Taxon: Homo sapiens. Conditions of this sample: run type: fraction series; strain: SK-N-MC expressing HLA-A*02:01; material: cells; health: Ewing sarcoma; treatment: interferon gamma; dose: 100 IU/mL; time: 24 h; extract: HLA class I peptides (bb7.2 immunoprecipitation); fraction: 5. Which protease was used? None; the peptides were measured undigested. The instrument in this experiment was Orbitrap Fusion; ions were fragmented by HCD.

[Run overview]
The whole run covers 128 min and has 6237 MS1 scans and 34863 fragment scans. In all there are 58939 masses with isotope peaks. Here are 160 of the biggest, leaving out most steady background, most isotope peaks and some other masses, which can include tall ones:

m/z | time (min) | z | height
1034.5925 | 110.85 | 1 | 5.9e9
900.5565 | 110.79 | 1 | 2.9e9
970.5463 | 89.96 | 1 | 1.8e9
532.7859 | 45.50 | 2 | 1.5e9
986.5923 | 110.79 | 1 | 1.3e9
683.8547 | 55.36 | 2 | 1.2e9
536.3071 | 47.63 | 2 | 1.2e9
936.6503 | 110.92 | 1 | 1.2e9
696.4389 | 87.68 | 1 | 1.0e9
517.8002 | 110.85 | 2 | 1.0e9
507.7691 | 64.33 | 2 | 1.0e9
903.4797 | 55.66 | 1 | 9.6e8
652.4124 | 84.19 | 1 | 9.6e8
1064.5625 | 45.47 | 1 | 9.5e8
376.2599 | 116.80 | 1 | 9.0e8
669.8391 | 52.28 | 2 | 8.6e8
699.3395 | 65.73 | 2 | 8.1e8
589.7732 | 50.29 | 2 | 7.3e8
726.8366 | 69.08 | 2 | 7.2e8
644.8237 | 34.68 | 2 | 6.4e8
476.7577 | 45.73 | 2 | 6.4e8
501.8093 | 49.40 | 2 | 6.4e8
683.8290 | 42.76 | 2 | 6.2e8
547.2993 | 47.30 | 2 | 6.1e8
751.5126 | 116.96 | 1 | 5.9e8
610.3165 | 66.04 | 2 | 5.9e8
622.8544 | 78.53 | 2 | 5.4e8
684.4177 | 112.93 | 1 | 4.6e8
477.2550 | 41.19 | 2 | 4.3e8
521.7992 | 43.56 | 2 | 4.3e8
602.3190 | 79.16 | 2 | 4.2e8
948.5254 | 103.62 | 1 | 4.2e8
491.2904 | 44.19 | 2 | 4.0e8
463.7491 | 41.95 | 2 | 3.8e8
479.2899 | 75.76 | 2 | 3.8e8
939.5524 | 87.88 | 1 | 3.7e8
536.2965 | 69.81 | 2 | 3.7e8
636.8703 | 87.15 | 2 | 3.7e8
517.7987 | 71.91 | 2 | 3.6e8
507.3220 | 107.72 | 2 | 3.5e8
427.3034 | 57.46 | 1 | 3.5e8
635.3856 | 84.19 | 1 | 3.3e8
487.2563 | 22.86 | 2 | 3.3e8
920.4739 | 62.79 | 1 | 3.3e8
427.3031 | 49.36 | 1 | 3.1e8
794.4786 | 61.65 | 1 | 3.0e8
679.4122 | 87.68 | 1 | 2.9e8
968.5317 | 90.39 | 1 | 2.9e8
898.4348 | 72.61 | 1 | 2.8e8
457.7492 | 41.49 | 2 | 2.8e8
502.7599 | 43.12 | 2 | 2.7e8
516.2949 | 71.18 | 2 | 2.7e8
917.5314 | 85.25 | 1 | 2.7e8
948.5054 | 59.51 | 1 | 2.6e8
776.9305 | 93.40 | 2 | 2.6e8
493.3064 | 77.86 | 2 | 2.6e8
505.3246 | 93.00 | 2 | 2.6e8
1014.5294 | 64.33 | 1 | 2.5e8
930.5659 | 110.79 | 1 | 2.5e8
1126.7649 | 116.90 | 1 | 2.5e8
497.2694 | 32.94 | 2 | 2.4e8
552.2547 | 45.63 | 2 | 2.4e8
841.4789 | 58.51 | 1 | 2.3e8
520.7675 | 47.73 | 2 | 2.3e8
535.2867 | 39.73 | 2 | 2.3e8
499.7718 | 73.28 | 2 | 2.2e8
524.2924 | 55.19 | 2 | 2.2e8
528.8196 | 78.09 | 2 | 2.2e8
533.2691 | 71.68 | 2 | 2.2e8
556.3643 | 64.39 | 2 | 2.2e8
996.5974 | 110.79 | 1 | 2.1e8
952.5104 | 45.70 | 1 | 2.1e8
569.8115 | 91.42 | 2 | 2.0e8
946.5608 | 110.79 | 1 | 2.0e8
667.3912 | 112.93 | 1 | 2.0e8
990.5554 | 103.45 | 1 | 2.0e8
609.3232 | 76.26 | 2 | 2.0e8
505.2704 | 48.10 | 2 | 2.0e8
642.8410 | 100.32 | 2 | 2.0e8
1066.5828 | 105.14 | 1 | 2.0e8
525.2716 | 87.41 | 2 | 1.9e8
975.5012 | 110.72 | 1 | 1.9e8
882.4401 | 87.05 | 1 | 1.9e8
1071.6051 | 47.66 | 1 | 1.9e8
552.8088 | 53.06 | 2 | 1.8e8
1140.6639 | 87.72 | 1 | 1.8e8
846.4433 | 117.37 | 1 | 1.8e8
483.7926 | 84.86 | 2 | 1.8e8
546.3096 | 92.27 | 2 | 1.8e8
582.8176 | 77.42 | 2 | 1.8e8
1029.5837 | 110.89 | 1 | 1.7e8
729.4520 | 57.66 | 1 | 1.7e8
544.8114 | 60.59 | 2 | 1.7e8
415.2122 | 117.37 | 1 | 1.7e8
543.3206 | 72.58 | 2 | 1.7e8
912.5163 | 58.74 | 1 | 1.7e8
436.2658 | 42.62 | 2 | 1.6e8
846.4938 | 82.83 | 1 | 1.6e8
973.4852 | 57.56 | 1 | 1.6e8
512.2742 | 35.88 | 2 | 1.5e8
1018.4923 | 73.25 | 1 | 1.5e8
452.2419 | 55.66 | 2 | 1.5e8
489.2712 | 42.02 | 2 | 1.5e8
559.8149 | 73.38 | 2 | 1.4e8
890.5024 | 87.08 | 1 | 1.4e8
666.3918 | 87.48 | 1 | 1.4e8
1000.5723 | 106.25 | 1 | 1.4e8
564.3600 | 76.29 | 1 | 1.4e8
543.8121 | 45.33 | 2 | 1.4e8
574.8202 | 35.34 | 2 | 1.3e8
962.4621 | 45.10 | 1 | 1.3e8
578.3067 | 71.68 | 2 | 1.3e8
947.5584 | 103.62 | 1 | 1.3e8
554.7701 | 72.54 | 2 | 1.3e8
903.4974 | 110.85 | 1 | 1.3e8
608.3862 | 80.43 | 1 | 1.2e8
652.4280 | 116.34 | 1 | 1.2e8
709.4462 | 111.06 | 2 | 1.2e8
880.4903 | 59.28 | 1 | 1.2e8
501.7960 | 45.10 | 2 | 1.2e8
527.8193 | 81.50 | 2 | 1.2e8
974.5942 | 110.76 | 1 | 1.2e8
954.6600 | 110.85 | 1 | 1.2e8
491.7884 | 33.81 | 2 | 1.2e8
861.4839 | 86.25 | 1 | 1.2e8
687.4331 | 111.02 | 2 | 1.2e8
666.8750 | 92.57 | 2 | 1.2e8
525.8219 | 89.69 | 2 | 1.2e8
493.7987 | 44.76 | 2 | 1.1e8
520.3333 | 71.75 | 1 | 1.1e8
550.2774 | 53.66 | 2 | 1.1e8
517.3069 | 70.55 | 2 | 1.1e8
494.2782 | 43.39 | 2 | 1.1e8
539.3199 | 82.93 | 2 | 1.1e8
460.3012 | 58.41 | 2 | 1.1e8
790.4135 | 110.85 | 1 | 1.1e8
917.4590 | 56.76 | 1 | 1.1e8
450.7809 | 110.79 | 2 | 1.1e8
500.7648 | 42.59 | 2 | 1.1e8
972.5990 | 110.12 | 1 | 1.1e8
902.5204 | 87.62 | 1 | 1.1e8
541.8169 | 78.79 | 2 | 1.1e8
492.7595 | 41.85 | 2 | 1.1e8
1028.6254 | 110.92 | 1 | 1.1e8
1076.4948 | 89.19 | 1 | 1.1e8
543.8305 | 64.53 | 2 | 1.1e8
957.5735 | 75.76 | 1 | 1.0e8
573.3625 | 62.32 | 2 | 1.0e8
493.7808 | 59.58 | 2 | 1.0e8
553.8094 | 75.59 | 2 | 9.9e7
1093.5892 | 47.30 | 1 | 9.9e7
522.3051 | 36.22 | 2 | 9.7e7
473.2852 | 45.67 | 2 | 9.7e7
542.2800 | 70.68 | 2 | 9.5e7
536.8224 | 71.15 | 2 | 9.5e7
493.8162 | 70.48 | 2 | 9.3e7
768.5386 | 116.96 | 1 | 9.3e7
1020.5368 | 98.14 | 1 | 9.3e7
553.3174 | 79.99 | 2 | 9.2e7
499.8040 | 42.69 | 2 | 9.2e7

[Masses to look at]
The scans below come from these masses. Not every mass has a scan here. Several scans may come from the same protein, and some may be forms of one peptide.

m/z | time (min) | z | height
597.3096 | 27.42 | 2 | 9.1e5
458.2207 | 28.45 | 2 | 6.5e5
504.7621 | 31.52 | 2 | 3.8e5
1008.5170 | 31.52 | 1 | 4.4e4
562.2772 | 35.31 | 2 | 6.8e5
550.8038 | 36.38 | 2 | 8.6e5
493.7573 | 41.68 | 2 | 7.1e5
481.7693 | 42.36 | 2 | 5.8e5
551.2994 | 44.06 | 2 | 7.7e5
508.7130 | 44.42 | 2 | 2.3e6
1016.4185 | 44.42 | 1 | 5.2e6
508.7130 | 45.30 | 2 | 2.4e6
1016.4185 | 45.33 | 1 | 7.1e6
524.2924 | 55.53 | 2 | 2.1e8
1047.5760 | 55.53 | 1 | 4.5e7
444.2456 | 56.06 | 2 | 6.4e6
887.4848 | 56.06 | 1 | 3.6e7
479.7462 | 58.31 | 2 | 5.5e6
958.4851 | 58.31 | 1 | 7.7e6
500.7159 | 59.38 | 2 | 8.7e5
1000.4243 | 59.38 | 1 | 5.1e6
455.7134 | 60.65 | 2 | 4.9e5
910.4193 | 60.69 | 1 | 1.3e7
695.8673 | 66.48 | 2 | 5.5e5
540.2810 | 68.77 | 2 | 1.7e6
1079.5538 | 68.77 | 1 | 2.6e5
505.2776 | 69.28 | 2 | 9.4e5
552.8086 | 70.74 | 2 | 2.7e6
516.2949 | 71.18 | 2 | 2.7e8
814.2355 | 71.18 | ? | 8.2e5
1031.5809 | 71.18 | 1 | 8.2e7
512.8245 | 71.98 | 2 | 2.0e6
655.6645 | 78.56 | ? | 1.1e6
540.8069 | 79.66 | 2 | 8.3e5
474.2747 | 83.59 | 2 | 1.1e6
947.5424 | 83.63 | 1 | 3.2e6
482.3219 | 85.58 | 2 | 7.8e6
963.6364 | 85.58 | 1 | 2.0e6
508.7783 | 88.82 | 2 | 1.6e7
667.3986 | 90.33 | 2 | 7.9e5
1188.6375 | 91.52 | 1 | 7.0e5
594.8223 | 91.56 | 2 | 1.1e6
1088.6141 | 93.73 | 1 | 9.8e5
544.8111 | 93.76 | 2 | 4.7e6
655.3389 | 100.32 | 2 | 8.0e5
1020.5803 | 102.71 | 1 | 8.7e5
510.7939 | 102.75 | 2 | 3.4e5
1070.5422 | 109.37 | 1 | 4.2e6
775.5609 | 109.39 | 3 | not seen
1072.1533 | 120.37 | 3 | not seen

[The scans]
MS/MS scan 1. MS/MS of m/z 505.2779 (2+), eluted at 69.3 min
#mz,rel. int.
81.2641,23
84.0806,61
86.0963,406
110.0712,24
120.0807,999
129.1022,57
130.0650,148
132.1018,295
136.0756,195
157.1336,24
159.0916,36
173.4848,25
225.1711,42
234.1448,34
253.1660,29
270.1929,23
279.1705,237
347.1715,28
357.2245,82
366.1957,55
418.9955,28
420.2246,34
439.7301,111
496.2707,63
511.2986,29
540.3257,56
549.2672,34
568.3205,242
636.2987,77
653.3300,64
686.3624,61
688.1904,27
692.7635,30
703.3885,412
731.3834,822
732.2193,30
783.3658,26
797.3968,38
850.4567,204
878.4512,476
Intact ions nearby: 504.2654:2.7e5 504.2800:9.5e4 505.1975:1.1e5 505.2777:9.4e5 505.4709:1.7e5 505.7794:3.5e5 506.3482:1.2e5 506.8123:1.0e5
Fragment matches: 132.1018 = y1, 279.1705 = y2, 653.3300 = y6, 270.1929 = b2, 357.2245 = b3, 511.2986 = b5, 568.3205 = b6, 731.3834 = b7, 366.1957 = b7^2, 878.4512 = b8, 439.7301 = b8^2, 253.1660 = b2-NH3, 540.3257 = a6, 703.3885 = a7, 850.4567 = a8, 496.2707 = p-H2O^2, 86.0963 = immonium L/I, 120.0807 = immonium F, 136.0756 = immonium Y
Top hit: RLSPGGYFI
Probability correct: 99%

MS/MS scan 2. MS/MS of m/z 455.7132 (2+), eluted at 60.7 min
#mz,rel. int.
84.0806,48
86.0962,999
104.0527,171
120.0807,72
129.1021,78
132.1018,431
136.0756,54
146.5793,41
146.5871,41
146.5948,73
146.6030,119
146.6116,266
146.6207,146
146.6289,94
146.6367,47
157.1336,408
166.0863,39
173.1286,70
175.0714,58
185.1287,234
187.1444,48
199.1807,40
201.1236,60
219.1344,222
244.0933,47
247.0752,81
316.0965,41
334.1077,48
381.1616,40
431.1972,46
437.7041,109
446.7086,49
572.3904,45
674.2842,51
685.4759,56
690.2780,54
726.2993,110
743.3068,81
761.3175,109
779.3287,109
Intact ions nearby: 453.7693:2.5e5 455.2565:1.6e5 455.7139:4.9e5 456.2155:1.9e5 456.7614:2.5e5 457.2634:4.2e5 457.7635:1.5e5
Fragment matches: 132.1018 = y1, 219.1344 = y2, 726.2993 = y7, 185.1287 = b2, 431.1972 = b4, 779.3287 = b8, 201.1236 = y2-H2O, 674.2842 = b7-H2O, 761.3175 = b8-H2O, 157.1336 = a2, 446.7086 = p-H2O^2, 175.0714 = internal-SS, 247.0752 = internal-MD, 316.0965 = internal-MDS-H2O, 334.1077 = internal-MDS, 86.0962 = immonium L/I, 104.0527 = immonium M
Top hit: ALMDSSSSL
Probability correct: 99%

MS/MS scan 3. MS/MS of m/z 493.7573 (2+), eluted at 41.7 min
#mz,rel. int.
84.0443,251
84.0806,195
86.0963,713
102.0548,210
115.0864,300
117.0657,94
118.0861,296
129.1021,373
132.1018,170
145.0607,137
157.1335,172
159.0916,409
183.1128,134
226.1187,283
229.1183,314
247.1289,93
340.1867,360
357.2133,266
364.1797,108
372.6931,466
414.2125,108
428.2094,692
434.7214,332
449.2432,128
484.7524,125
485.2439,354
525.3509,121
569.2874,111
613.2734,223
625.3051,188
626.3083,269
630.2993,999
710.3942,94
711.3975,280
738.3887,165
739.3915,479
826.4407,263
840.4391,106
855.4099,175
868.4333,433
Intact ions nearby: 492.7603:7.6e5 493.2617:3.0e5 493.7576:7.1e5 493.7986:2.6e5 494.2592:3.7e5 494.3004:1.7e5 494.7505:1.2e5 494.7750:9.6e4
Fragment matches: 132.1018 = y1, 357.2133 = y3, 145.0607 = b2, 630.2993 = b6, 364.1797 = b7^2, 855.4099 = b8, 428.2094 = b8^2, 340.1867 = y3-NH3, 613.2734 = b6-NH3, 117.0657 = a2, 484.7524 = p-H2O^2, 485.2439 = p-NH3^2, 226.1187 = internal-PQ, 84.0443 = immonium Q-NH3, 84.0806 = immonium K-NH3, 86.0963 = immonium L/I, 159.0916 = immonium W
Top hit: SGWKGNPQL
Probability correct: 98%

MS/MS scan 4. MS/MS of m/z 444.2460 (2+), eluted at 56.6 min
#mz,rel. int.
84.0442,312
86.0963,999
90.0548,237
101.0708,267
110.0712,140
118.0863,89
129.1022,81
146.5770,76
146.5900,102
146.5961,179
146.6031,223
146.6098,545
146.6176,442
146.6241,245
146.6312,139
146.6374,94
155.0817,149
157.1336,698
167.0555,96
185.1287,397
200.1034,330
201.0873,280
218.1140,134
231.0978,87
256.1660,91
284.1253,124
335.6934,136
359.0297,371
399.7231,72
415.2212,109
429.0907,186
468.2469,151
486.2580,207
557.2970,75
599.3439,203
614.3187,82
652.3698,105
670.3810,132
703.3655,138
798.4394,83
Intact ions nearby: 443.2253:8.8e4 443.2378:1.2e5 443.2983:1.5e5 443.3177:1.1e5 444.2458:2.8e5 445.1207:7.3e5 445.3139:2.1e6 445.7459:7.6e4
Fragment matches: 90.0548 = y1, 218.1140 = y2, 703.3655 = y7, 185.1287 = b2, 256.1660 = b3, 486.2580 = b5, 599.3439 = b6, 670.3810 = b7, 798.4394 = b8, 200.1034 = y2-H2O, 201.0873 = y2-NH3, 614.3187 = y6-H2O, 468.2469 = b5-H2O, 652.3698 = b7-H2O, 157.1336 = a2, 231.0978 = internal-TE, 415.2212 = internal-IATE, 84.0442 = immonium E-H2O, 86.0963 = immonium L/I, 101.0708 = immonium Q
Top hit: AIATELAQA
Probability correct: 99%

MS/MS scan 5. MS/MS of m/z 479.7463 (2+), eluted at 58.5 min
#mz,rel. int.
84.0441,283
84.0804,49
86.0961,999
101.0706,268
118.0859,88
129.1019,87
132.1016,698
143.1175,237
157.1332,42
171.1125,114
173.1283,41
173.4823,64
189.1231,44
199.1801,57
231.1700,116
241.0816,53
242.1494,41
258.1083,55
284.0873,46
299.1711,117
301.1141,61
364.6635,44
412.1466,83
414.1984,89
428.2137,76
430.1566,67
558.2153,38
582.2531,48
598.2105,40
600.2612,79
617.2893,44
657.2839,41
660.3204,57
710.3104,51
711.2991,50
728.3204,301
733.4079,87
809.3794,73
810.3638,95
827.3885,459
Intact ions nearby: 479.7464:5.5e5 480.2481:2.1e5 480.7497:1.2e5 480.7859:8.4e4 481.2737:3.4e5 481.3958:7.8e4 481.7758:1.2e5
Fragment matches: 132.1016 = y1, 231.1700 = y2, 660.3204 = y6, 171.1125 = b2, 299.1711 = b3, 428.2137 = b4, 600.2612 = b6, 728.3204 = b7, 827.3885 = b8, 582.2531 = b6-H2O, 710.3104 = b7-H2O, 711.2991 = b7-NH3, 809.3794 = b8-H2O, 810.3638 = b8-NH3, 143.1175 = a2, 242.1494 = internal-LQ, 258.1083 = internal-QE, 301.1141 = internal-GDQ, 430.1566 = internal-QEGD, 84.0441 = immonium E-H2O, 86.0961 = immonium L/I, 101.0706 = immonium Q
Top hit: GLQEGDQVL
Probability correct: 99%

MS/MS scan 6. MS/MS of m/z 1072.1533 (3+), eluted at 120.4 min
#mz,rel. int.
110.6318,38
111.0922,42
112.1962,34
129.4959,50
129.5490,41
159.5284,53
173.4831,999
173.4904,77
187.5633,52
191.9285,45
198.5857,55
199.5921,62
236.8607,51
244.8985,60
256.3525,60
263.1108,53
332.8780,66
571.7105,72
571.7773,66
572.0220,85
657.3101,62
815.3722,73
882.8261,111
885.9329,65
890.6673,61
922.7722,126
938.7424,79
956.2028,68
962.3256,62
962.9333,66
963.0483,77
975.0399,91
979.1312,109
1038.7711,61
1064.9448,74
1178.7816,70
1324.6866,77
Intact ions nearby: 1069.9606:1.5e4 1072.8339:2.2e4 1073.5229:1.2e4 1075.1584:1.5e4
Fragment matches: -
Top hit: no confident match

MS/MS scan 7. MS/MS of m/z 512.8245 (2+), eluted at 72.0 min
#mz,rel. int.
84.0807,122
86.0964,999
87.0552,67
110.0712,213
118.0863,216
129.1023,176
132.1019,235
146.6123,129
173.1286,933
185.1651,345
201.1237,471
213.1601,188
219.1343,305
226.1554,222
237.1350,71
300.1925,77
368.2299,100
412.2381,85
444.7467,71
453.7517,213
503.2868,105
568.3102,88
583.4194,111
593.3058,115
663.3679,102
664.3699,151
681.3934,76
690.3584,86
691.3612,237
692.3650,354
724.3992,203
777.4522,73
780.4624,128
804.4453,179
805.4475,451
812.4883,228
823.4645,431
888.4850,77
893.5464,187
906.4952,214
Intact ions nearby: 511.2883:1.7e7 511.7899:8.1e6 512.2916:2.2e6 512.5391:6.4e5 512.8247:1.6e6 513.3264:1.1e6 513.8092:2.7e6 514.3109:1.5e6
Fragment matches: 132.1019 = y1, 583.4194 = y5, 812.4883 = y7, 213.1601 = b2, 780.4624 = b7, 893.5464 = b8, 185.1651 = a2, 300.1925 = a3, 84.0807 = immonium K-NH3, 86.0964 = immonium L/I, 87.0552 = immonium N
Top hit: VLDNIPKLL
Probability correct: 60%

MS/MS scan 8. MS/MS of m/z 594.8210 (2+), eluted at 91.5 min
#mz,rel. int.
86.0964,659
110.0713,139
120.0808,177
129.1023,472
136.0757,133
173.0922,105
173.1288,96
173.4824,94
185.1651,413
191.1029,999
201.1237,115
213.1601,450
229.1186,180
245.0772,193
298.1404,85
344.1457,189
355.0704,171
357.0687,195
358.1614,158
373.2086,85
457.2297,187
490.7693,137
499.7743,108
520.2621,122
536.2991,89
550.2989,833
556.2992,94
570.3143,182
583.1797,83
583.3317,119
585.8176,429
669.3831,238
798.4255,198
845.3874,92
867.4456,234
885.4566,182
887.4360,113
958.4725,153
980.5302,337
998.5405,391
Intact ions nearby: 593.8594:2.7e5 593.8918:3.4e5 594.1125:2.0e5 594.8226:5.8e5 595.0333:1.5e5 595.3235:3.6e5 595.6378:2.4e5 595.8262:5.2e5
Fragment matches: 191.1029 = y2, 520.2621 = y5, 213.1601 = b2, 570.3143 = b5, 669.3831 = b6, 798.4255 = b7, 885.4566 = b8, 998.5405 = b9, 173.0922 = y2-H2O, 373.2086 = y4-H2O, 845.3874 = y8-H2O, 958.4725 = y9-H2O, 867.4456 = b8-H2O, 980.5302 = b9-H2O, 185.1651 = a2, 585.8176 = p-H2O^2, 173.1288 = internal-SL-CO, 201.1237 = internal-SL, 229.1186 = internal-ID, 245.0772 = internal-DE, 344.1457 = internal-DEV, 358.1614 = internal-IDE, 457.2297 = internal-IDEV, 86.0964 = immonium L/I
Top hit: VLIDEVESLTA
Probability correct: 99%

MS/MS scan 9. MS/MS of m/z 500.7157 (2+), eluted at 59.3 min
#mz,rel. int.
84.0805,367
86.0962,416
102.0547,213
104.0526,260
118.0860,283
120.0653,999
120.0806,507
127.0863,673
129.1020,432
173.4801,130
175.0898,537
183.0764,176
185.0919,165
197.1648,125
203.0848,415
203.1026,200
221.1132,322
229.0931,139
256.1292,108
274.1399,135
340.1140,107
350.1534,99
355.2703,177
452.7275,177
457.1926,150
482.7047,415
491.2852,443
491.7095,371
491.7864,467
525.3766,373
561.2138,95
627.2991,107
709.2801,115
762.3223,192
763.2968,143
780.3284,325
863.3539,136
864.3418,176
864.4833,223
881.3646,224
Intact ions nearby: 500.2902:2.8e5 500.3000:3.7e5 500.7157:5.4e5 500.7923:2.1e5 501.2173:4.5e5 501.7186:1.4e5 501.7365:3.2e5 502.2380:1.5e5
Fragment matches: 120.0653 = y1, 221.1132 = y2, 203.0848 = b2, 350.1534 = b3, 709.2801 = b7, 881.3646 = b9, 102.0547 = y1-H2O, 203.1026 = y2-H2O, 274.1399 = y3-H2O, 561.2138 = b6-NH3, 763.2968 = b8-NH3, 863.3539 = b9-H2O, 864.3418 = b9-NH3, 175.0898 = a2, 491.7095 = p-H2O^2, 229.0931 = internal-NGG, 104.0526 = immonium M, 120.0806 = immonium F
Top hit: AMFNGGMATT
Probability correct: 99%

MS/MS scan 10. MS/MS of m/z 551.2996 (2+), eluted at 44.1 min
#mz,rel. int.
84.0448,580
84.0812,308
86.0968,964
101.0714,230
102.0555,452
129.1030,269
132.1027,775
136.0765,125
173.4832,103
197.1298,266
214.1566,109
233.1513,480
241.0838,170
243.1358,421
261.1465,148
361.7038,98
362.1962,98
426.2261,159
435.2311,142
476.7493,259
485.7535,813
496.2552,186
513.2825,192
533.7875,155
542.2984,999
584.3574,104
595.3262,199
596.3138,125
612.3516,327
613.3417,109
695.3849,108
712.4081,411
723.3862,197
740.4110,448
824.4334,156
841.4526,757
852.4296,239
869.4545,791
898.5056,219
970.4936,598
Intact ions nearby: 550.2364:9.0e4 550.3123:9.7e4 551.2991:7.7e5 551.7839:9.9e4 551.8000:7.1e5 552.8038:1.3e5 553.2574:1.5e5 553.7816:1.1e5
Fragment matches: 132.1027 = y1, 233.1513 = y2, 362.1962 = y3, 513.2825 = b4, 612.3516 = b5, 740.4110 = b6, 869.4545 = b7, 435.2311 = b7^2, 485.7535 = b8^2, 496.2552 = b4-NH3, 595.3262 = b5-NH3, 723.3862 = b6-NH3, 361.7038 = b6-H2O^2, 852.4296 = b7-NH3, 426.2261 = b7-H2O^2, 476.7493 = b8-H2O^2, 101.0714 = a1, 214.1566 = a2, 584.3574 = a5, 542.2984 = p-H2O^2, 84.0448 = immonium E-H2O, 86.0968 = immonium L/I, 102.0555 = immonium E
Top hit: QIRDVQETL
Probability correct: 99%

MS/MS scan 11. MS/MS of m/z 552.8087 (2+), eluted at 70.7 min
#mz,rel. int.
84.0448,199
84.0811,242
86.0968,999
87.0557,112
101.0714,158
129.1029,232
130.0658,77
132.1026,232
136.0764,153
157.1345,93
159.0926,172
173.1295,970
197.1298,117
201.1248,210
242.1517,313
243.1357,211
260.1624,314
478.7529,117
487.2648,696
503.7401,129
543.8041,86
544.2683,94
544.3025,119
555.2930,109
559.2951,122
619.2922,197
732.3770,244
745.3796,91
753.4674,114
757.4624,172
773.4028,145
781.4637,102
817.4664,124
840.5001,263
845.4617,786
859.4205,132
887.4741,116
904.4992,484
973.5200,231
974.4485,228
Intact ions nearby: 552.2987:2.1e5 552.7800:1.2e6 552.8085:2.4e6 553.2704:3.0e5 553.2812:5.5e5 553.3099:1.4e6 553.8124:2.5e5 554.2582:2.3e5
Fragment matches: 132.1026 = y1, 260.1624 = y2, 757.4624 = y6, 904.4992 = y7, 201.1248 = b2, 619.2922 = b5, 732.3770 = b6, 845.4617 = b7, 973.5200 = b8, 487.2648 = b8^2, 242.1517 = y2-H2O, 243.1357 = y2-NH3, 840.5001 = y7-CH4SO, 887.4741 = y7-NH3, 555.2930 = b5-CH4SO, 781.4637 = b7-CH4SO, 478.7529 = b8-NH3^2, 173.1295 = a2, 817.4664 = a7, 543.8041 = p-H2O^2, 544.3025 = p-NH3^2, 84.0448 = immonium Q-NH3, 86.0968 = immonium L/I, 101.0714 = immonium Q
Top hit: SIM[Oxidation]DRILQI
Probability correct: 99%

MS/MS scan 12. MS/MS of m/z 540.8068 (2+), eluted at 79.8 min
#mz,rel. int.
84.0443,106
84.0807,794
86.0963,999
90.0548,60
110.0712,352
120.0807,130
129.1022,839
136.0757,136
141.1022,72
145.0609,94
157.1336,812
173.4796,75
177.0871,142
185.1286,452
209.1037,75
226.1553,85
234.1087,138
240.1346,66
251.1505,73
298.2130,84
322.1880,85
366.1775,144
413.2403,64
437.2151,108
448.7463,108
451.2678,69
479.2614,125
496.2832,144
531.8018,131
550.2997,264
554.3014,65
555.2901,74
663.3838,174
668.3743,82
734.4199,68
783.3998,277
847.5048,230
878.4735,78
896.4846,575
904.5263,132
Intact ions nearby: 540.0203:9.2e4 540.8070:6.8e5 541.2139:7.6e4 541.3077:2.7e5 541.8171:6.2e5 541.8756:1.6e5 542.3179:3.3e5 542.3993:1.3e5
Fragment matches: 90.0548 = y1, 177.0871 = y2, 234.1087 = y3, 555.2901 = y6, 668.3743 = y7, 783.3998 = y8, 896.4846 = y9, 448.7463 = y9^2, 185.1286 = b2, 298.2130 = b3, 413.2403 = b4, 663.3838 = b6, 734.4199 = b7, 847.5048 = b8, 904.5263 = b9, 496.2832 = b10^2, 878.4735 = y9-H2O, 157.1336 = a2, 531.8018 = p-H2O^2, 145.0609 = internal-GS, 209.1037 = internal-HA, 251.1505 = internal-LH, 322.1880 = internal-LHA, 366.1775 = internal-DLH, 437.2151 = internal-DLHA, 479.2614 = internal-LDLH, 86.0963 = immonium L/I, 110.0712 = immonium H
Top hit: ALLDLHALGSA
Probability correct: 99%

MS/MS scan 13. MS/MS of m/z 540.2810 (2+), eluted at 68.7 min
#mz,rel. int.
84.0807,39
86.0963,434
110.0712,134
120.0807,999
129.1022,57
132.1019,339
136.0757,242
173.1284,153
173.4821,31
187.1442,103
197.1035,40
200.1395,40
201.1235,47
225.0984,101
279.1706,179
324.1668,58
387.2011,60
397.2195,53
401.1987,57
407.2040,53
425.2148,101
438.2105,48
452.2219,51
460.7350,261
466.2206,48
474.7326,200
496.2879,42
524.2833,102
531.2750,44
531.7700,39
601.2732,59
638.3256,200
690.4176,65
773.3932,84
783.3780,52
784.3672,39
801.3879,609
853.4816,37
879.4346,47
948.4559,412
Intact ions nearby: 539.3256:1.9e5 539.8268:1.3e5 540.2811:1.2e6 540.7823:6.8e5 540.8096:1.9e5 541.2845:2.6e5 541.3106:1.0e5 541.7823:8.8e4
Fragment matches: 132.1019 = y1, 279.1706 = y2, 879.4346 = y7, 201.1235 = b2, 425.2148 = b4, 524.2833 = b5, 638.3256 = b6, 801.3879 = b7, 401.1987 = b7^2, 948.4559 = b8, 474.7326 = b8^2, 407.2040 = b4-H2O, 783.3780 = b7-H2O, 784.3672 = b7-NH3, 466.2206 = b8-NH3^2, 173.1284 = a2, 397.2195 = a4, 496.2879 = a5, 773.3932 = a7, 531.2750 = p-H2O^2, 531.7700 = p-NH3^2, 197.1035 = internal-SH-CO, 225.0984 = internal-SH, 324.1668 = internal-SHV, 438.2105 = internal-SHVN, 86.0963 = immonium L/I, 110.0712 = immonium H, 120.0807 = immonium F, 136.0757 = immonium Y
Top hit: SISHVNYFL
Probability correct: 99%

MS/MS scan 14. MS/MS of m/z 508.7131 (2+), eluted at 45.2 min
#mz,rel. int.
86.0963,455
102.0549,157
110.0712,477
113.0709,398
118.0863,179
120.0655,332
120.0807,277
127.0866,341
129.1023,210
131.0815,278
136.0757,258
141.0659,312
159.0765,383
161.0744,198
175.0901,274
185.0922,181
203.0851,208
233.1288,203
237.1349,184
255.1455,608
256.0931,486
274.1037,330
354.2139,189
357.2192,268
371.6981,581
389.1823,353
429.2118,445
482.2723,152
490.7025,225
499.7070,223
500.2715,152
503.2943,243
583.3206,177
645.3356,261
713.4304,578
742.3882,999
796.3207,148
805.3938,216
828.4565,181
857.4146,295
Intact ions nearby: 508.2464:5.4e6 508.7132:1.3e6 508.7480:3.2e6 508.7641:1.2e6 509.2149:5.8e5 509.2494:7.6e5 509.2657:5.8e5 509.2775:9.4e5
Fragment matches: 120.0655 = y1, 203.0851 = b2, 796.3207 = b8, 102.0549 = y1-H2O, 175.0901 = a2, 499.7070 = p-H2O^2, 120.0807 = immonium F
Top hit: AMFNGGM[Oxidation]ATT
Probability correct: 85%
Likely co-fragmented peptide: ASDPYQVHV (2+), giving 118.0863 = y1, 159.0765 = b2, 255.1455 = y2, 274.1037 = b3, 354.2139 = y3, 482.2723 = y4, 645.3356 = y5, 742.3882 = y6, 857.4146 = y7

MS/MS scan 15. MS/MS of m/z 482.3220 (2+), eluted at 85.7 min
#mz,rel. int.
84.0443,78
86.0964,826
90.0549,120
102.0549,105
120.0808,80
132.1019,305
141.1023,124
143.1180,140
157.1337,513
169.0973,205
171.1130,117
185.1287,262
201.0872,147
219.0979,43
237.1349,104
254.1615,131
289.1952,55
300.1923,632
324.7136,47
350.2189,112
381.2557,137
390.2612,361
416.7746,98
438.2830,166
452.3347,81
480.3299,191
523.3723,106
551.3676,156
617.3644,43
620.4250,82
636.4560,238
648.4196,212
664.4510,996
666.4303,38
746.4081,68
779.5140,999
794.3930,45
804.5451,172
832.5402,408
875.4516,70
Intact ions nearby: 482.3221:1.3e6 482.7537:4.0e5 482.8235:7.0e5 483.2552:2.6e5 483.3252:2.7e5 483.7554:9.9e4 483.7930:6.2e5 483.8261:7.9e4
Fragment matches: 132.1019 = y1, 300.1923 = y3, 779.5140 = y7, 390.2612 = y7^2, 185.1287 = b2, 438.2830 = b4, 551.3676 = b5, 664.4510 = b6, 381.2557 = b7^2, 832.5402 = b8, 416.7746 = b8^2, 157.1337 = a2, 523.3723 = a5, 636.4560 = a6, 804.5451 = a8, 141.1023 = internal-PA-CO, 169.0973 = internal-PA, 254.1615 = internal-PR, 480.3299 = internal-LPRL, 648.4196 = internal-PRLLPA, 86.0964 = immonium L/I
Top hit: ALPRLLPAL
Probability correct: 99%
Likely co-fragmented peptide: AVVSFLEEA (2+), giving 90.0549 = y1, 171.1130 = b2, 219.0979 = y2, 617.3644 = b6, 746.4081 = b7, 794.3930 = y7, 875.4516 = b8

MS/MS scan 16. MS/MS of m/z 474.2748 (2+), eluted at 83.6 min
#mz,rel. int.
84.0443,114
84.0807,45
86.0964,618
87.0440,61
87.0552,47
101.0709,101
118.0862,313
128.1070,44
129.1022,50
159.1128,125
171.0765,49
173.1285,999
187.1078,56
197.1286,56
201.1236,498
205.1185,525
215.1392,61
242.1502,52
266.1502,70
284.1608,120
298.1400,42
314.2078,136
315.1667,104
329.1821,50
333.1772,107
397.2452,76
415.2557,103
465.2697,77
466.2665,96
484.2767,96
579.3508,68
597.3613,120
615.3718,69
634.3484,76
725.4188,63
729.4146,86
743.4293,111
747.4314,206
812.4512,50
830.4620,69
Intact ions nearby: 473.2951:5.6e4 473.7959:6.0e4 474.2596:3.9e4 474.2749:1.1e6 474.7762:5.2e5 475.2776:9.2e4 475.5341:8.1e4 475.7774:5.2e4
Fragment matches: 118.0862 = y1, 205.1185 = y2, 333.1772 = y3, 747.4314 = y7, 201.1236 = b2, 314.2078 = b3, 415.2557 = b4, 615.3718 = b6, 743.4293 = b7, 830.4620 = b8, 187.1078 = y2-H2O, 315.1667 = y3-H2O, 729.4146 = y7-H2O, 397.2452 = b4-H2O, 484.2767 = b5-H2O, 597.3613 = b6-H2O, 725.4188 = b7-H2O, 812.4512 = b8-H2O, 173.1285 = a2, 465.2697 = p-H2O^2, 197.1286 = internal-LT-H2O, 215.1392 = internal-LT, 242.1502 = internal-LQ, 329.1821 = internal-SLQ, 84.0443 = immonium Q-NH3, 86.0964 = immonium L/I, 101.0709 = immonium Q
Top hit: LSLTSLQSV
Probability correct: 98%

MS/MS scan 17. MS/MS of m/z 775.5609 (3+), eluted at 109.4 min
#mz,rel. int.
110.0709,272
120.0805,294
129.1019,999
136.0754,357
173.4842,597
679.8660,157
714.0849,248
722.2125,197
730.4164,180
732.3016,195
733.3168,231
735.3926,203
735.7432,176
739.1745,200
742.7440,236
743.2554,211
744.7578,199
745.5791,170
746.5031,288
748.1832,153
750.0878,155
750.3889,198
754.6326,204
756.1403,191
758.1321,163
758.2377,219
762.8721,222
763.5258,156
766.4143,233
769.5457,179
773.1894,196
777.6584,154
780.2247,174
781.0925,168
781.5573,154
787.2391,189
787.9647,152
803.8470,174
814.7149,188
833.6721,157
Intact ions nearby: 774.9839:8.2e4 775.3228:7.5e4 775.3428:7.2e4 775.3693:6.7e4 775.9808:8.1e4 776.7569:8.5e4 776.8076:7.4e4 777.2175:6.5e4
Fragment matches: -
Top hit: unknown

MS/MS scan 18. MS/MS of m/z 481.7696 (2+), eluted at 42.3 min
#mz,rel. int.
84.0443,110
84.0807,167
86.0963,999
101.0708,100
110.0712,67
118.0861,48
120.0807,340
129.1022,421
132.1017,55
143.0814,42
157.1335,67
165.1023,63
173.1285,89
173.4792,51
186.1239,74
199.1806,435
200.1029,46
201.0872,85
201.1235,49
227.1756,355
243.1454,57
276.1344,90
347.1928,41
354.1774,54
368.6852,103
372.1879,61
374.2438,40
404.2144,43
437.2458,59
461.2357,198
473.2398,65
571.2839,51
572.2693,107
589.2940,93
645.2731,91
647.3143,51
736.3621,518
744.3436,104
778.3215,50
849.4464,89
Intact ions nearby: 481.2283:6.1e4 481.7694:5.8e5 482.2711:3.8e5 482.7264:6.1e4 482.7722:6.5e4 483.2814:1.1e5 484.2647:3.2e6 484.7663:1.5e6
Fragment matches: 347.1928 = y3, 404.2144 = y4, 461.2357 = y5, 589.2940 = y6, 736.3621 = y7, 368.6852 = y7^2, 849.4464 = y8, 227.1756 = b2, 374.2438 = b3, 437.2458 = b8^2, 201.0872 = y2-H2O, 571.2839 = y6-H2O, 572.2693 = y6-NH3, 199.1806 = a2, 186.1239 = internal-GK, 243.1454 = internal-GGK, 276.1344 = internal-FQ, 372.1879 = internal-GGKE, 84.0443 = immonium E-H2O, 84.0807 = immonium K-NH3, 86.0963 = immonium L/I, 101.0708 = immonium Q, 120.0807 = immonium F
Top hit: ILFQGGKEA
Probability correct: 99%

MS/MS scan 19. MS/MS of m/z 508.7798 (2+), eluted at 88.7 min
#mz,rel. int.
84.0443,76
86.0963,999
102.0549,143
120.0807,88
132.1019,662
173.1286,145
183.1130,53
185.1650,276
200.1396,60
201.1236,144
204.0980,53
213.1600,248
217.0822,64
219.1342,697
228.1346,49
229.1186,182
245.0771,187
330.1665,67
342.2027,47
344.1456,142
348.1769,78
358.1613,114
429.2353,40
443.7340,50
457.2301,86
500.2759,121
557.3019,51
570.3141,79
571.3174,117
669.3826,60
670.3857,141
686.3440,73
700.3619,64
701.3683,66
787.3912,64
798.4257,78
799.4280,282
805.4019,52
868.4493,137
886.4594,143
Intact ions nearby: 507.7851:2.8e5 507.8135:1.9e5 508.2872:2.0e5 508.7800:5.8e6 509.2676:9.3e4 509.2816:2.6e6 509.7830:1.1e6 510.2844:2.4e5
Compared with scan 8, the neutral mass is about 172.08 Da lighter. Shared peaks include scan 8's b2, b5, b6 and b7. Shifted by that mass: scan 8's y5 to 348.1769 (y3 here).
Fragment matches: 132.1019 = y1, 219.1342 = y2, 348.1769 = y3, 213.1600 = b2, 570.3141 = b5, 669.3826 = b6, 798.4257 = b7, 201.1236 = y2-H2O, 330.1665 = y3-H2O, 429.2353 = y4-H2O, 185.1650 = a2, 217.0822 = internal-ES, 229.1186 = internal-ID, 245.0771 = internal-DE, 342.2027 = internal-LID, 344.1456 = internal-DEV, 358.1613 = internal-IDE, 457.2301 = internal-IDEV, 84.0443 = immonium E-H2O, 86.0963 = immonium L/I, 102.0549 = immonium E
Top hit: VLIDEVESL
Probability correct: 65%
Alternative assignments: DELVLIDSL (30%)

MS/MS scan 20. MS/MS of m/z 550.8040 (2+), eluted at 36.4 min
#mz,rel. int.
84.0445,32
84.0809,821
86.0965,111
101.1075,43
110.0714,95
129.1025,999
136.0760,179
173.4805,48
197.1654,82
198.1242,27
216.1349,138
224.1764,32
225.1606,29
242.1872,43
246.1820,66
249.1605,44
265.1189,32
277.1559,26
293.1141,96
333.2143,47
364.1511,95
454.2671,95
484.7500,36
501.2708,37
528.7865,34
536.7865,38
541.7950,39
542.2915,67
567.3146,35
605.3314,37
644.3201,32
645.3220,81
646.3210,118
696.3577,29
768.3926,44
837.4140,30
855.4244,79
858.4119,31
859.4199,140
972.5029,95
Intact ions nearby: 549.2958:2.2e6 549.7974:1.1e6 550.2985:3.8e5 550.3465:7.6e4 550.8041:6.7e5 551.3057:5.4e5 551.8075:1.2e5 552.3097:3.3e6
Fragment matches: 246.1820 = y2, 333.2143 = y3, 567.3146 = y5, 696.3577 = y6, 859.4199 = y7, 972.5029 = y8, 242.1872 = b2, 605.3314 = b5, 768.3926 = b6, 855.4244 = b7, 224.1764 = b2-H2O, 225.1606 = b2-NH3, 837.4140 = b7-H2O, 101.1075 = a1, 541.7950 = p-H2O^2, 542.2915 = p-NH3^2, 364.1511 = internal-YEA, 84.0445 = immonium E-H2O, 84.0809 = immonium K-NH3, 86.0965 = immonium L/I, 136.0760 = immonium Y
Top hit: KLYEAYSKV
Probability correct: 99%

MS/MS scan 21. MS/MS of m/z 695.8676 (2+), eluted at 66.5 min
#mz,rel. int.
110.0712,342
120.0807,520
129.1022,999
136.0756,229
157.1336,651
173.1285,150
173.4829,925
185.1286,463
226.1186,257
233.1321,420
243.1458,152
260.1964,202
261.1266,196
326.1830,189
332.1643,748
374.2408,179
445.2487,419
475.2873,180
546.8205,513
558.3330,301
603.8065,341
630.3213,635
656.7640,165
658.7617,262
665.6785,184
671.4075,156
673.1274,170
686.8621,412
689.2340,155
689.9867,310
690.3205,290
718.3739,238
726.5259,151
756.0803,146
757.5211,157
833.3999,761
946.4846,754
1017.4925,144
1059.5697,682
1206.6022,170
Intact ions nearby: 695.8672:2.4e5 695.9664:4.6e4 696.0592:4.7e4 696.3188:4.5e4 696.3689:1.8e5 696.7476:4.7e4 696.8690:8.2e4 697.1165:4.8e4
Fragment matches: 260.1964 = y2, 374.2408 = y3, 475.2873 = y4, 718.3739 = y6, 833.3999 = y7, 946.4846 = y8, 1059.5697 = y9, 1206.6022 = y10, 603.8065 = y10^2, 185.1286 = b2, 332.1643 = b3, 445.2487 = b4, 558.3330 = b5, 1017.4925 = b9, 630.3213 = b11^2, 157.1336 = a2, 686.8621 = p-H2O^2, 233.1321 = internal-LM[Oxidation]-CO, 243.1458 = internal-NK, 261.1266 = internal-LM[Oxidation]
Top hit: ALM[Oxidation]ILDDQTNKL
Probability correct: 99%

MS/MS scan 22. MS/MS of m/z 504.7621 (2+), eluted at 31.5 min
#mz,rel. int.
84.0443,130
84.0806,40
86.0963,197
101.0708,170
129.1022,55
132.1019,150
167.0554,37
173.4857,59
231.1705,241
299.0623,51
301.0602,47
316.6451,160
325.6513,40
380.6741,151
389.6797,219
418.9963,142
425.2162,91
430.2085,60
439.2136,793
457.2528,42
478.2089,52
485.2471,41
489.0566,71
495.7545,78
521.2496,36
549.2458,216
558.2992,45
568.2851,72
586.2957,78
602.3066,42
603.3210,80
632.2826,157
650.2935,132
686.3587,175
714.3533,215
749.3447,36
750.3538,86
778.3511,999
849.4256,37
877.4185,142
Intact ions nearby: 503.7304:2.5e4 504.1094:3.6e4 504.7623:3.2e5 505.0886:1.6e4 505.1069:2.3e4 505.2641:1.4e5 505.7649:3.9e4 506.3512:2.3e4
Fragment matches: 132.1019 = y1, 231.1705 = y2, 478.2089 = b4, 549.2458 = b5, 650.2935 = b6, 325.6513 = b6^2, 778.3511 = b7, 389.6797 = b7^2, 877.4185 = b8, 439.2136 = b8^2, 485.2471 = b5-CH4SO, 586.2957 = b6-CH4SO, 632.2826 = b6-H2O, 316.6451 = b6-H2O^2, 714.3533 = b7-CH4SO, 380.6741 = b7-H2O^2, 430.2085 = b8-H2O^2, 521.2496 = a5, 750.3538 = a7, 849.4256 = a8, 495.7545 = p-H2O^2, 84.0443 = immonium Q-NH3, 86.0963 = immonium L/I, 101.0708 = immonium Q
Top hit: RM[Oxidation]SSATQVL
Probability correct: 99%

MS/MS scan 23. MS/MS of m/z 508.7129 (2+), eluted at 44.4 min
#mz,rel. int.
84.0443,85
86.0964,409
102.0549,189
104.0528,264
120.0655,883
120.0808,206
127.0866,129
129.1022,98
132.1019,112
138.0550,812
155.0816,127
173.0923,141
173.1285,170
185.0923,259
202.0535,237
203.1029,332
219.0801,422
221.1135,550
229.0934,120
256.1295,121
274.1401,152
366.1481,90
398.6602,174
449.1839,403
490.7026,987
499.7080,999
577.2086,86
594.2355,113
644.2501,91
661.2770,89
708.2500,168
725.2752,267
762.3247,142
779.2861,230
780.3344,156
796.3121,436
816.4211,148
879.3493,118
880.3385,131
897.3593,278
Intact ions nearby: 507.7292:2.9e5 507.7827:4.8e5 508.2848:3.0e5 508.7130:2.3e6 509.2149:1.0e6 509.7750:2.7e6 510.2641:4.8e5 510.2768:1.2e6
Relative to scan 9, the neutral mass is about 15.99 Da heavier. The peaks in common include scan 9's y1 and y2. Moved by the same mass: that scan's b2 to 219.0801, b3 to 366.1481, b7 to 725.2752, b9 to 897.3593.
Fragment matches: 120.0655 = y1, 221.1135 = y2, 219.0801 = b2, 366.1481 = b3, 594.2355 = b6, 725.2752 = b7, 796.3121 = b8, 897.3593 = b9, 102.0549 = y1-H2O, 203.1029 = y2-H2O, 274.1401 = y3-H2O, 780.3344 = y8-H2O, 155.0816 = b2-CH4SO, 577.2086 = b6-NH3, 661.2770 = b7-CH4SO, 708.2500 = b7-NH3, 779.2861 = b8-NH3, 879.3493 = b9-H2O, 880.3385 = b9-NH3, 499.7080 = p-H2O^2, 173.0923 = internal-AT, 229.0934 = internal-NGG, 104.0528 = immonium M, 120.0808 = immonium F
Top hit: AM[Oxidation]FNGGMATT
Probability correct: 99%

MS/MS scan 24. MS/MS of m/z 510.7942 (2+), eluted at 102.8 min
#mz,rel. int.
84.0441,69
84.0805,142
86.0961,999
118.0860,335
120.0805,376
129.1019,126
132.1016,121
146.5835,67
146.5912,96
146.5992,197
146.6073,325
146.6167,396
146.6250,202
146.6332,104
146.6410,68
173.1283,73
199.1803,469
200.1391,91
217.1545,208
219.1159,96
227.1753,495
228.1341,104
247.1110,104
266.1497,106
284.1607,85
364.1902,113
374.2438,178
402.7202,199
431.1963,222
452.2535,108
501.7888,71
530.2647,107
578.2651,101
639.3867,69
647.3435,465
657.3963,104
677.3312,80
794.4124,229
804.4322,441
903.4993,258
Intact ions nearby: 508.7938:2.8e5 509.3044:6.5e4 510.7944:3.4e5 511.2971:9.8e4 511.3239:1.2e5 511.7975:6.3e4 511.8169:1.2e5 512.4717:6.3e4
Fragment matches: 118.0860 = y1, 217.1545 = y2, 364.1902 = y3, 647.3435 = y6, 794.4124 = y7, 227.1753 = b2, 374.2438 = b3, 657.3963 = b6, 804.4322 = b7, 903.4993 = b8, 639.3867 = b6-H2O, 199.1803 = a2, 501.7888 = p-H2O^2, 219.1159 = internal-VM[Oxidation]-CO, 247.1110 = internal-VM[Oxidation], 266.1497 = internal-PSV-H2O, 284.1607 = internal-PSV, 431.1963 = internal-PSVM[Oxidation], 530.2647 = internal-PSVM[Oxidation]V, 86.0961 = immonium L/I, 120.0805 = immonium F
Top hit: LLFPSVM[Oxidation]VV
Probability correct: 99%

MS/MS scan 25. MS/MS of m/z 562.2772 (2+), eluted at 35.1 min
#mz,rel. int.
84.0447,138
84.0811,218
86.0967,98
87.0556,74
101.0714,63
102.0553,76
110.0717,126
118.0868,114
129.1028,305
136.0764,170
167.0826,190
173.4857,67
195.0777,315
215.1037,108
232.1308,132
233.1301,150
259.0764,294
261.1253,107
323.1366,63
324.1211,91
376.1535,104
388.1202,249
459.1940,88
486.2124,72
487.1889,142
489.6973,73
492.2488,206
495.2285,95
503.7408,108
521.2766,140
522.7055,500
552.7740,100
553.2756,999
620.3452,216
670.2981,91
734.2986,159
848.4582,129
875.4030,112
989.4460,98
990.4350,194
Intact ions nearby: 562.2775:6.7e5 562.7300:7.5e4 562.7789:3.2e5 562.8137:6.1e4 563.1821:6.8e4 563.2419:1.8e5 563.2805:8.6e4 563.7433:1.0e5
Fragment matches: 118.0868 = y1, 232.1308 = y2, 492.2488 = y4, 620.3452 = y5, 848.4582 = y7, 503.7408 = b8^2, 215.1037 = y2-NH3, 259.0764 = b2-NH3, 388.1202 = b3-NH3, 487.1889 = b4-NH3, 875.4030 = b7-NH3, 989.4460 = b8-NH3, 495.2285 = b8-NH3^2, 101.0714 = a1, 553.2756 = p-H2O^2, 233.1301 = internal-PY-CO, 261.1253 = internal-PY, 376.1535 = internal-M[Oxidation]EV, 84.0447 = immonium E-H2O, 84.0811 = immonium K-NH3, 87.0556 = immonium N, 102.0553 = immonium E, 136.0764 = immonium Y
Top hit: QM[Oxidation]EVKPYNV
Probability correct: 99%

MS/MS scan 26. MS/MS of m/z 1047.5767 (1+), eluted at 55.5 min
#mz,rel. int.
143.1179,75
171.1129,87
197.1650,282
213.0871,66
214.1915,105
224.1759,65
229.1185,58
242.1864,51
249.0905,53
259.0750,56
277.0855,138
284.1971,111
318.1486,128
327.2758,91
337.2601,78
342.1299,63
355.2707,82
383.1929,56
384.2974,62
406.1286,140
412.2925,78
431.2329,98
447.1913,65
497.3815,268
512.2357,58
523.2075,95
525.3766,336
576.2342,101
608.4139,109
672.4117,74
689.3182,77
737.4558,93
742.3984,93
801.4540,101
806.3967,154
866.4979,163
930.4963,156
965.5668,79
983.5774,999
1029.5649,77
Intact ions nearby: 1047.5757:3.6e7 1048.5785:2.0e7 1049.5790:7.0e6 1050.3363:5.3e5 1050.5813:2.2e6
Fragment matches: 523.2075 = y4, 806.3967 = y7, 242.1864 = b2, 355.2707 = b3, 412.2925 = b4, 525.3766 = b5, 672.4117 = b6, 801.4540 = b7, 930.4963 = b8, 229.1185 = y2-H2O, 742.3984 = y7-CH4SO, 608.4139 = b6-CH4SO, 737.4558 = b7-CH4SO, 866.4979 = b8-CH4SO, 214.1915 = a2, 327.2758 = a3, 384.2974 = a4, 497.3815 = a5, 983.5774 = p-CH4SO, 1029.5649 = p-H2O, 284.1971 = internal-IIG, 318.1486 = internal-GIM[Oxidation], 406.1286 = internal-M[Oxidation]EE, 431.2329 = internal-IGIM[Oxidation], 447.1913 = internal-GIM[Oxidation]E
Top hit: KIIGIM[Oxidation]EEV
Probability correct: 99%

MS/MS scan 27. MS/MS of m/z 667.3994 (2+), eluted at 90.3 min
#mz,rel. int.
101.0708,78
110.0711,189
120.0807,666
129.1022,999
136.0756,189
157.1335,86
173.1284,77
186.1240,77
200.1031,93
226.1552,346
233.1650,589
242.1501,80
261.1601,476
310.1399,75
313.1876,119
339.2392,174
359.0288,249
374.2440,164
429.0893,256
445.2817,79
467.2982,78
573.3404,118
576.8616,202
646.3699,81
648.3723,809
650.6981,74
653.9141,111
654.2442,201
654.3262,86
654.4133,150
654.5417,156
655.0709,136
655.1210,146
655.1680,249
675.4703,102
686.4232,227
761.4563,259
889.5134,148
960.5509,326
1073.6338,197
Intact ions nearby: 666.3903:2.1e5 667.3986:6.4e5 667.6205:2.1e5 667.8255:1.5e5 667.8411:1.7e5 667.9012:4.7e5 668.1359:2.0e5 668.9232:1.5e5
Fragment matches: 310.1399 = y2, 648.3723 = y5, 761.4563 = y6, 889.5134 = y7, 960.5509 = y8, 1073.6338 = y9, 261.1601 = b2, 374.2440 = b3, 445.2817 = b4, 573.3404 = b5, 686.4232 = b6, 576.8616 = b10^2, 233.1650 = a2, 200.1031 = internal-AQ, 226.1552 = internal-PK, 242.1501 = internal-QL, 313.1876 = internal-IAQ, 339.2392 = internal-LPK, 467.2982 = internal-QLPK, 101.0708 = immonium Q, 120.0807 = immonium F, 136.0756 = immonium Y
Top hit: FLIAQLPKLQY
Probability correct: 99%

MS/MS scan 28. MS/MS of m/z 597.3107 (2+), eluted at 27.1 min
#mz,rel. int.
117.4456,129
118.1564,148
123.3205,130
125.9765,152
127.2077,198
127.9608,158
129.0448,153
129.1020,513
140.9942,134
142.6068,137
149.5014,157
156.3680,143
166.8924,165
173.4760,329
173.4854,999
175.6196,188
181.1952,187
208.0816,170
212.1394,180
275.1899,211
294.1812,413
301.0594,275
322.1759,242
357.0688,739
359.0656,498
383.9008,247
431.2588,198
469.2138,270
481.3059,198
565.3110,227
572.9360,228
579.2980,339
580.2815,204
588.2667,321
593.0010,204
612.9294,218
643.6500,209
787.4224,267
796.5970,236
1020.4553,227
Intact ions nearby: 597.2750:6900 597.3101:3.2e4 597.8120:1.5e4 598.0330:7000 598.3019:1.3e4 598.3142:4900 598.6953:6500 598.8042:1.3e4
Fragment matches: -
Top hit: no confident match

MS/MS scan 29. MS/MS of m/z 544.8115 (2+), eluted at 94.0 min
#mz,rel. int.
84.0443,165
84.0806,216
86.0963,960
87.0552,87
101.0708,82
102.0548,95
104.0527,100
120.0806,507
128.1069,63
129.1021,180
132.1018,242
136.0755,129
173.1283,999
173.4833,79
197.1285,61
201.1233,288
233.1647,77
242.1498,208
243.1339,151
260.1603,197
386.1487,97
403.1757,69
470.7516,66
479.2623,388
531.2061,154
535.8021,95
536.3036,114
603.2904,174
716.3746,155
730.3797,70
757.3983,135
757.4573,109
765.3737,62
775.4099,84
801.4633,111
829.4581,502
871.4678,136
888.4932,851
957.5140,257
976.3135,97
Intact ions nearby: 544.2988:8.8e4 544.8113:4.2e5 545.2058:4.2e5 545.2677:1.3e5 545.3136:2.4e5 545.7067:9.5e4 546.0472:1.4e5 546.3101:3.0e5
Against scan 11, the neutral mass is about 15.99 Da lighter. Shared peaks include scan 11's b2, y1, y2 and y6. Shifted by that mass, divided by the ion's charge: scan 11's b5 to 603.2904, b6 to 716.3746, b7 to 829.4581, b8 to 957.5140, b8^2 to 479.2623.
Fragment matches: 132.1018 = y1, 260.1603 = y2, 757.4573 = y6, 888.4932 = y7, 201.1233 = b2, 603.2904 = b5, 716.3746 = b6, 829.4581 = b7, 957.5140 = b8, 479.2623 = b8^2, 242.1498 = y2-H2O, 243.1339 = y2-NH3, 871.4678 = y7-NH3, 470.7516 = b8-NH3^2, 173.1283 = a2, 801.4633 = a7, 535.8021 = p-H2O^2, 403.1757 = internal-MDR, 84.0443 = immonium Q-NH3, 86.0963 = immonium L/I, 101.0708 = immonium Q, 104.0527 = immonium M, 536.3036 = p-H2O^2 13C
Top hit: SIMDRILQI
Probability correct: 99%

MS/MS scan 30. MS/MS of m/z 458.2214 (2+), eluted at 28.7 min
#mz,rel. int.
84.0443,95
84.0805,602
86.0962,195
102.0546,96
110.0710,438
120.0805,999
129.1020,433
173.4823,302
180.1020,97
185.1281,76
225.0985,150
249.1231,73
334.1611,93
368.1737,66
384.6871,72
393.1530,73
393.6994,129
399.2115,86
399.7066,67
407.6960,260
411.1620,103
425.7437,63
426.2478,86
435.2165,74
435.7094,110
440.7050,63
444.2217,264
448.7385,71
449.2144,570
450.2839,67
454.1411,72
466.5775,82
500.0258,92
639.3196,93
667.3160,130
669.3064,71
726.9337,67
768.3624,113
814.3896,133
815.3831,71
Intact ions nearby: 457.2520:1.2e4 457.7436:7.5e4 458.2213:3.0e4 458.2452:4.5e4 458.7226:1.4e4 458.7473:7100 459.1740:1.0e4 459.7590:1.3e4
Fragment matches: -
Top hit: unassigned

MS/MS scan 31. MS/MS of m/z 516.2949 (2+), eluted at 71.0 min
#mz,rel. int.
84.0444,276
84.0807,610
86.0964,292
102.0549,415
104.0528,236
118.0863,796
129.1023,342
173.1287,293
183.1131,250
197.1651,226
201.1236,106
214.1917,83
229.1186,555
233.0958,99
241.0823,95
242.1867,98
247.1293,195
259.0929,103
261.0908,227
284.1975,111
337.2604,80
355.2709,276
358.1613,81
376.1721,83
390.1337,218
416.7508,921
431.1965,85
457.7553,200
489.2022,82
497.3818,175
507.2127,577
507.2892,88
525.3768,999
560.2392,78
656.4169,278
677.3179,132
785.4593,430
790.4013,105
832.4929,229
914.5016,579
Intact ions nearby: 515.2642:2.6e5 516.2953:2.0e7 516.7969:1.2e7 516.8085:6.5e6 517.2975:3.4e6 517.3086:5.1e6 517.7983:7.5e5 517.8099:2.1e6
Compared with scan 26, the neutral mass is about 15.99 Da lighter. The peaks in common include scan 26's b2, b3 and b5. Shifted by that mass: that scan's b6 to 656.4169, b7 to 785.4593, b8 to 914.5016, y4 to 507.2127, y7 to 790.4013.
Fragment matches: 118.0863 = y1, 247.1293 = y2, 376.1721 = y3, 507.2127 = y4, 677.3179 = y6, 790.4013 = y7, 242.1867 = b2, 355.2709 = b3, 525.3768 = b5, 656.4169 = b6, 785.4593 = b7, 914.5016 = b8, 457.7553 = b8^2, 229.1186 = y2-H2O, 358.1613 = y3-H2O, 489.2022 = y4-H2O, 337.2604 = b3-H2O, 214.1917 = a2, 497.3818 = a5, 507.2892 = p-H2O^2, 233.0958 = internal-ME-CO, 241.0823 = internal-EE-H2O, 259.0929 = internal-EE, 261.0908 = internal-ME, 284.1975 = internal-IIG, 390.1337 = internal-MEE, 431.1965 = internal-GIME, 84.0444 = immonium E-H2O, 84.0807 = immonium K-NH3, 86.0964 = immonium L/I, 102.0549 = immonium E, 104.0528 = immonium M
Top hit: KIIGIMEEV
Probability correct: 99%

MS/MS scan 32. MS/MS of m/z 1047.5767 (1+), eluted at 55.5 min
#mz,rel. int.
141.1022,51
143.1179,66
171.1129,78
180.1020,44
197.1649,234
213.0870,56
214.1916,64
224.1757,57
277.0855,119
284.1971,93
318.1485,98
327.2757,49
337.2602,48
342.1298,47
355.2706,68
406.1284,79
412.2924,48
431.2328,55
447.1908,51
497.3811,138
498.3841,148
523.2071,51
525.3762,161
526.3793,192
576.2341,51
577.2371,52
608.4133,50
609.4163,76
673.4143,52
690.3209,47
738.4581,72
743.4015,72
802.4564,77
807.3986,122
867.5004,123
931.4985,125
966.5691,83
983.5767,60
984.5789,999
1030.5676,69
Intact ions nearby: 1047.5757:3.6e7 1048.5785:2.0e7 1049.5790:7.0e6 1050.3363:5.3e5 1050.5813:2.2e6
Same precursor as scan 26 and at about the same time. Shared peaks include that scan's b3, b4, b5 and y4.
Fragment matches: 523.2071 = y4, 355.2706 = b3, 412.2924 = b4, 525.3762 = b5, 608.4133 = b6-CH4SO, 214.1916 = a2, 327.2757 = a3, 497.3811 = a5, 983.5767 = p-CH4SO, 1030.5676 = p-NH3
Top hit: KIIGIM[Oxidation]EEV
Probability correct: 80%
Alternative assignments: KLLGLPEDY (5%)

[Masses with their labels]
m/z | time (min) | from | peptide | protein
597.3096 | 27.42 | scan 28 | unlabelled | -
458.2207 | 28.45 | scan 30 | unlabelled | -
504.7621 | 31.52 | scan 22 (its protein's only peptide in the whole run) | RM[Oxidation]SSATQVL | ANKRD42 (rests on one peptide)
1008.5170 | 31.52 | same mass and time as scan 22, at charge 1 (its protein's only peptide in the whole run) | RM[Oxidation]SSATQVL | ANKRD42 (rests on one peptide)
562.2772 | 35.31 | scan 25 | QM[Oxidation]EVKPYNV | KDSR
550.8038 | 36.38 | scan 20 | KLYEAYSKV | CDC6
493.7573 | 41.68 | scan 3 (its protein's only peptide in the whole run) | SGWKGNPQL | IDO1 (rests on one peptide)
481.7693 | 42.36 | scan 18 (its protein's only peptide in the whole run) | ILFQGGKEA | TMX2 (rests on one peptide)
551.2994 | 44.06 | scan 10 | QIRDVQETL | DNAAF5
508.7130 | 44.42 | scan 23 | AM[Oxidation]FNGGMATT | BTBD1 (or a close relative)
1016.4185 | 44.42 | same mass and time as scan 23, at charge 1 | AM[Oxidation]FNGGMATT | BTBD1 (or a close relative)
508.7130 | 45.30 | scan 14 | AMFNGGM[Oxidation]ATT | BTBD1 (or a close relative)
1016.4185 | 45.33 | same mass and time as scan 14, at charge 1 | AMFNGGM[Oxidation]ATT | BTBD1 (or a close relative)
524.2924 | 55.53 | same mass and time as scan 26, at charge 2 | KIIGIM[Oxidation]EEV | MSH6
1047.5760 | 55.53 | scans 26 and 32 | KIIGIM[Oxidation]EEV | MSH6
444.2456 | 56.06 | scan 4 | AIATELAQA | DNAAF5
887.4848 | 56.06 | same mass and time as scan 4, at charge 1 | AIATELAQA | DNAAF5
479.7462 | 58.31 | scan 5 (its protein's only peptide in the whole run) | GLQEGDQVL | PDZD11 (rests on one peptide)
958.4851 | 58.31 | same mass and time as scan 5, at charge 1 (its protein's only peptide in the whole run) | GLQEGDQVL | PDZD11 (rests on one peptide)
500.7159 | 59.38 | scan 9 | AMFNGGMATT | BTBD1 (or a close relative)
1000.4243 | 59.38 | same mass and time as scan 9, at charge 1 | AMFNGGMATT | BTBD1 (or a close relative)
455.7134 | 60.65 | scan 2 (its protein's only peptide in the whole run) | ALMDSSSSL | TMEM67 (rests on one peptide)
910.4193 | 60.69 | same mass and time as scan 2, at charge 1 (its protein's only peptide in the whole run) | ALMDSSSSL | TMEM67 (rests on one peptide)
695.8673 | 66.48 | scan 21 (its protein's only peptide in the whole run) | ALM[Oxidation]ILDDQTNKL | DAB2 (rests on one peptide)
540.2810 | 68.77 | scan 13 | SISHVNYFL | TUBGCP4
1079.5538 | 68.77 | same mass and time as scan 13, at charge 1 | SISHVNYFL | TUBGCP4
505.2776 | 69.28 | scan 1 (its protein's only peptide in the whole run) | RLSPGGYFI | RNMT (rests on one peptide)
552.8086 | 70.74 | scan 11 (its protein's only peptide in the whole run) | SIM[Oxidation]DRILQI | TBCD (rests on one peptide)
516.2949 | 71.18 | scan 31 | KIIGIMEEV | MSH6
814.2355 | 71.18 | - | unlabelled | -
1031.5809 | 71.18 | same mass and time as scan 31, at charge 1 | KIIGIMEEV | MSH6
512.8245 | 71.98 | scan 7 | VLDNIPKLL (uncertain) | WASHC5, if the peptide is right
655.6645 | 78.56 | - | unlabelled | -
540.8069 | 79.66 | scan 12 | ALLDLHALGSA | FTL
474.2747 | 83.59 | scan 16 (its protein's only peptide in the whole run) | LSLTSLQSV | CRB1 (rests on one peptide)
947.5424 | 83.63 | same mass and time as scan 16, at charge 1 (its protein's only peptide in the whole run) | LSLTSLQSV | CRB1 (rests on one peptide)
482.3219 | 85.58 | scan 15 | ALPRLLPAL | DNAAF5
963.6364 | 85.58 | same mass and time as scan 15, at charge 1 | ALPRLLPAL | DNAAF5
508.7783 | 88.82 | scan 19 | VLIDEVESL (uncertain) | TRIP13, if the peptide is right
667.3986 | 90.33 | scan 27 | FLIAQLPKLQY | WASHC5
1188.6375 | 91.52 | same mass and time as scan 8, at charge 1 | VLIDEVESLTA | TRIP13
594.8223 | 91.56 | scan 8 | VLIDEVESLTA | TRIP13
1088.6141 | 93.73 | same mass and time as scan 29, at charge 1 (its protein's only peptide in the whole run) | SIMDRILQI | TBCD (rests on one peptide)
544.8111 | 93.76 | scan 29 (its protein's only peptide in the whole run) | SIMDRILQI | TBCD (rests on one peptide)
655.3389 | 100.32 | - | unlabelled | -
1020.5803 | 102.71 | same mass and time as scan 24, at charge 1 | LLFPSVM[Oxidation]VV | TUBGCP4
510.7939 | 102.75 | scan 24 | LLFPSVM[Oxidation]VV | TUBGCP4
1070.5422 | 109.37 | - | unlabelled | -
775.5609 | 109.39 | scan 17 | unlabelled | -
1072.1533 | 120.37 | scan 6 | unlabelled | -

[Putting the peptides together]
- Scans 4, 10 and 15: 3 peptides of Dynein axonemal assembly factor 5 (DNAAF5, Q86Y56). These scans cover residues 113-121, 474-482 and 694-702 of its 855 residues.
- Scans 13 and 24: 2 peptides of Gamma-tubulin complex component 4 (TUBGCP4, Q9UGJ1). These scans cover residues 118-126 and 131-139 of its 667 residues.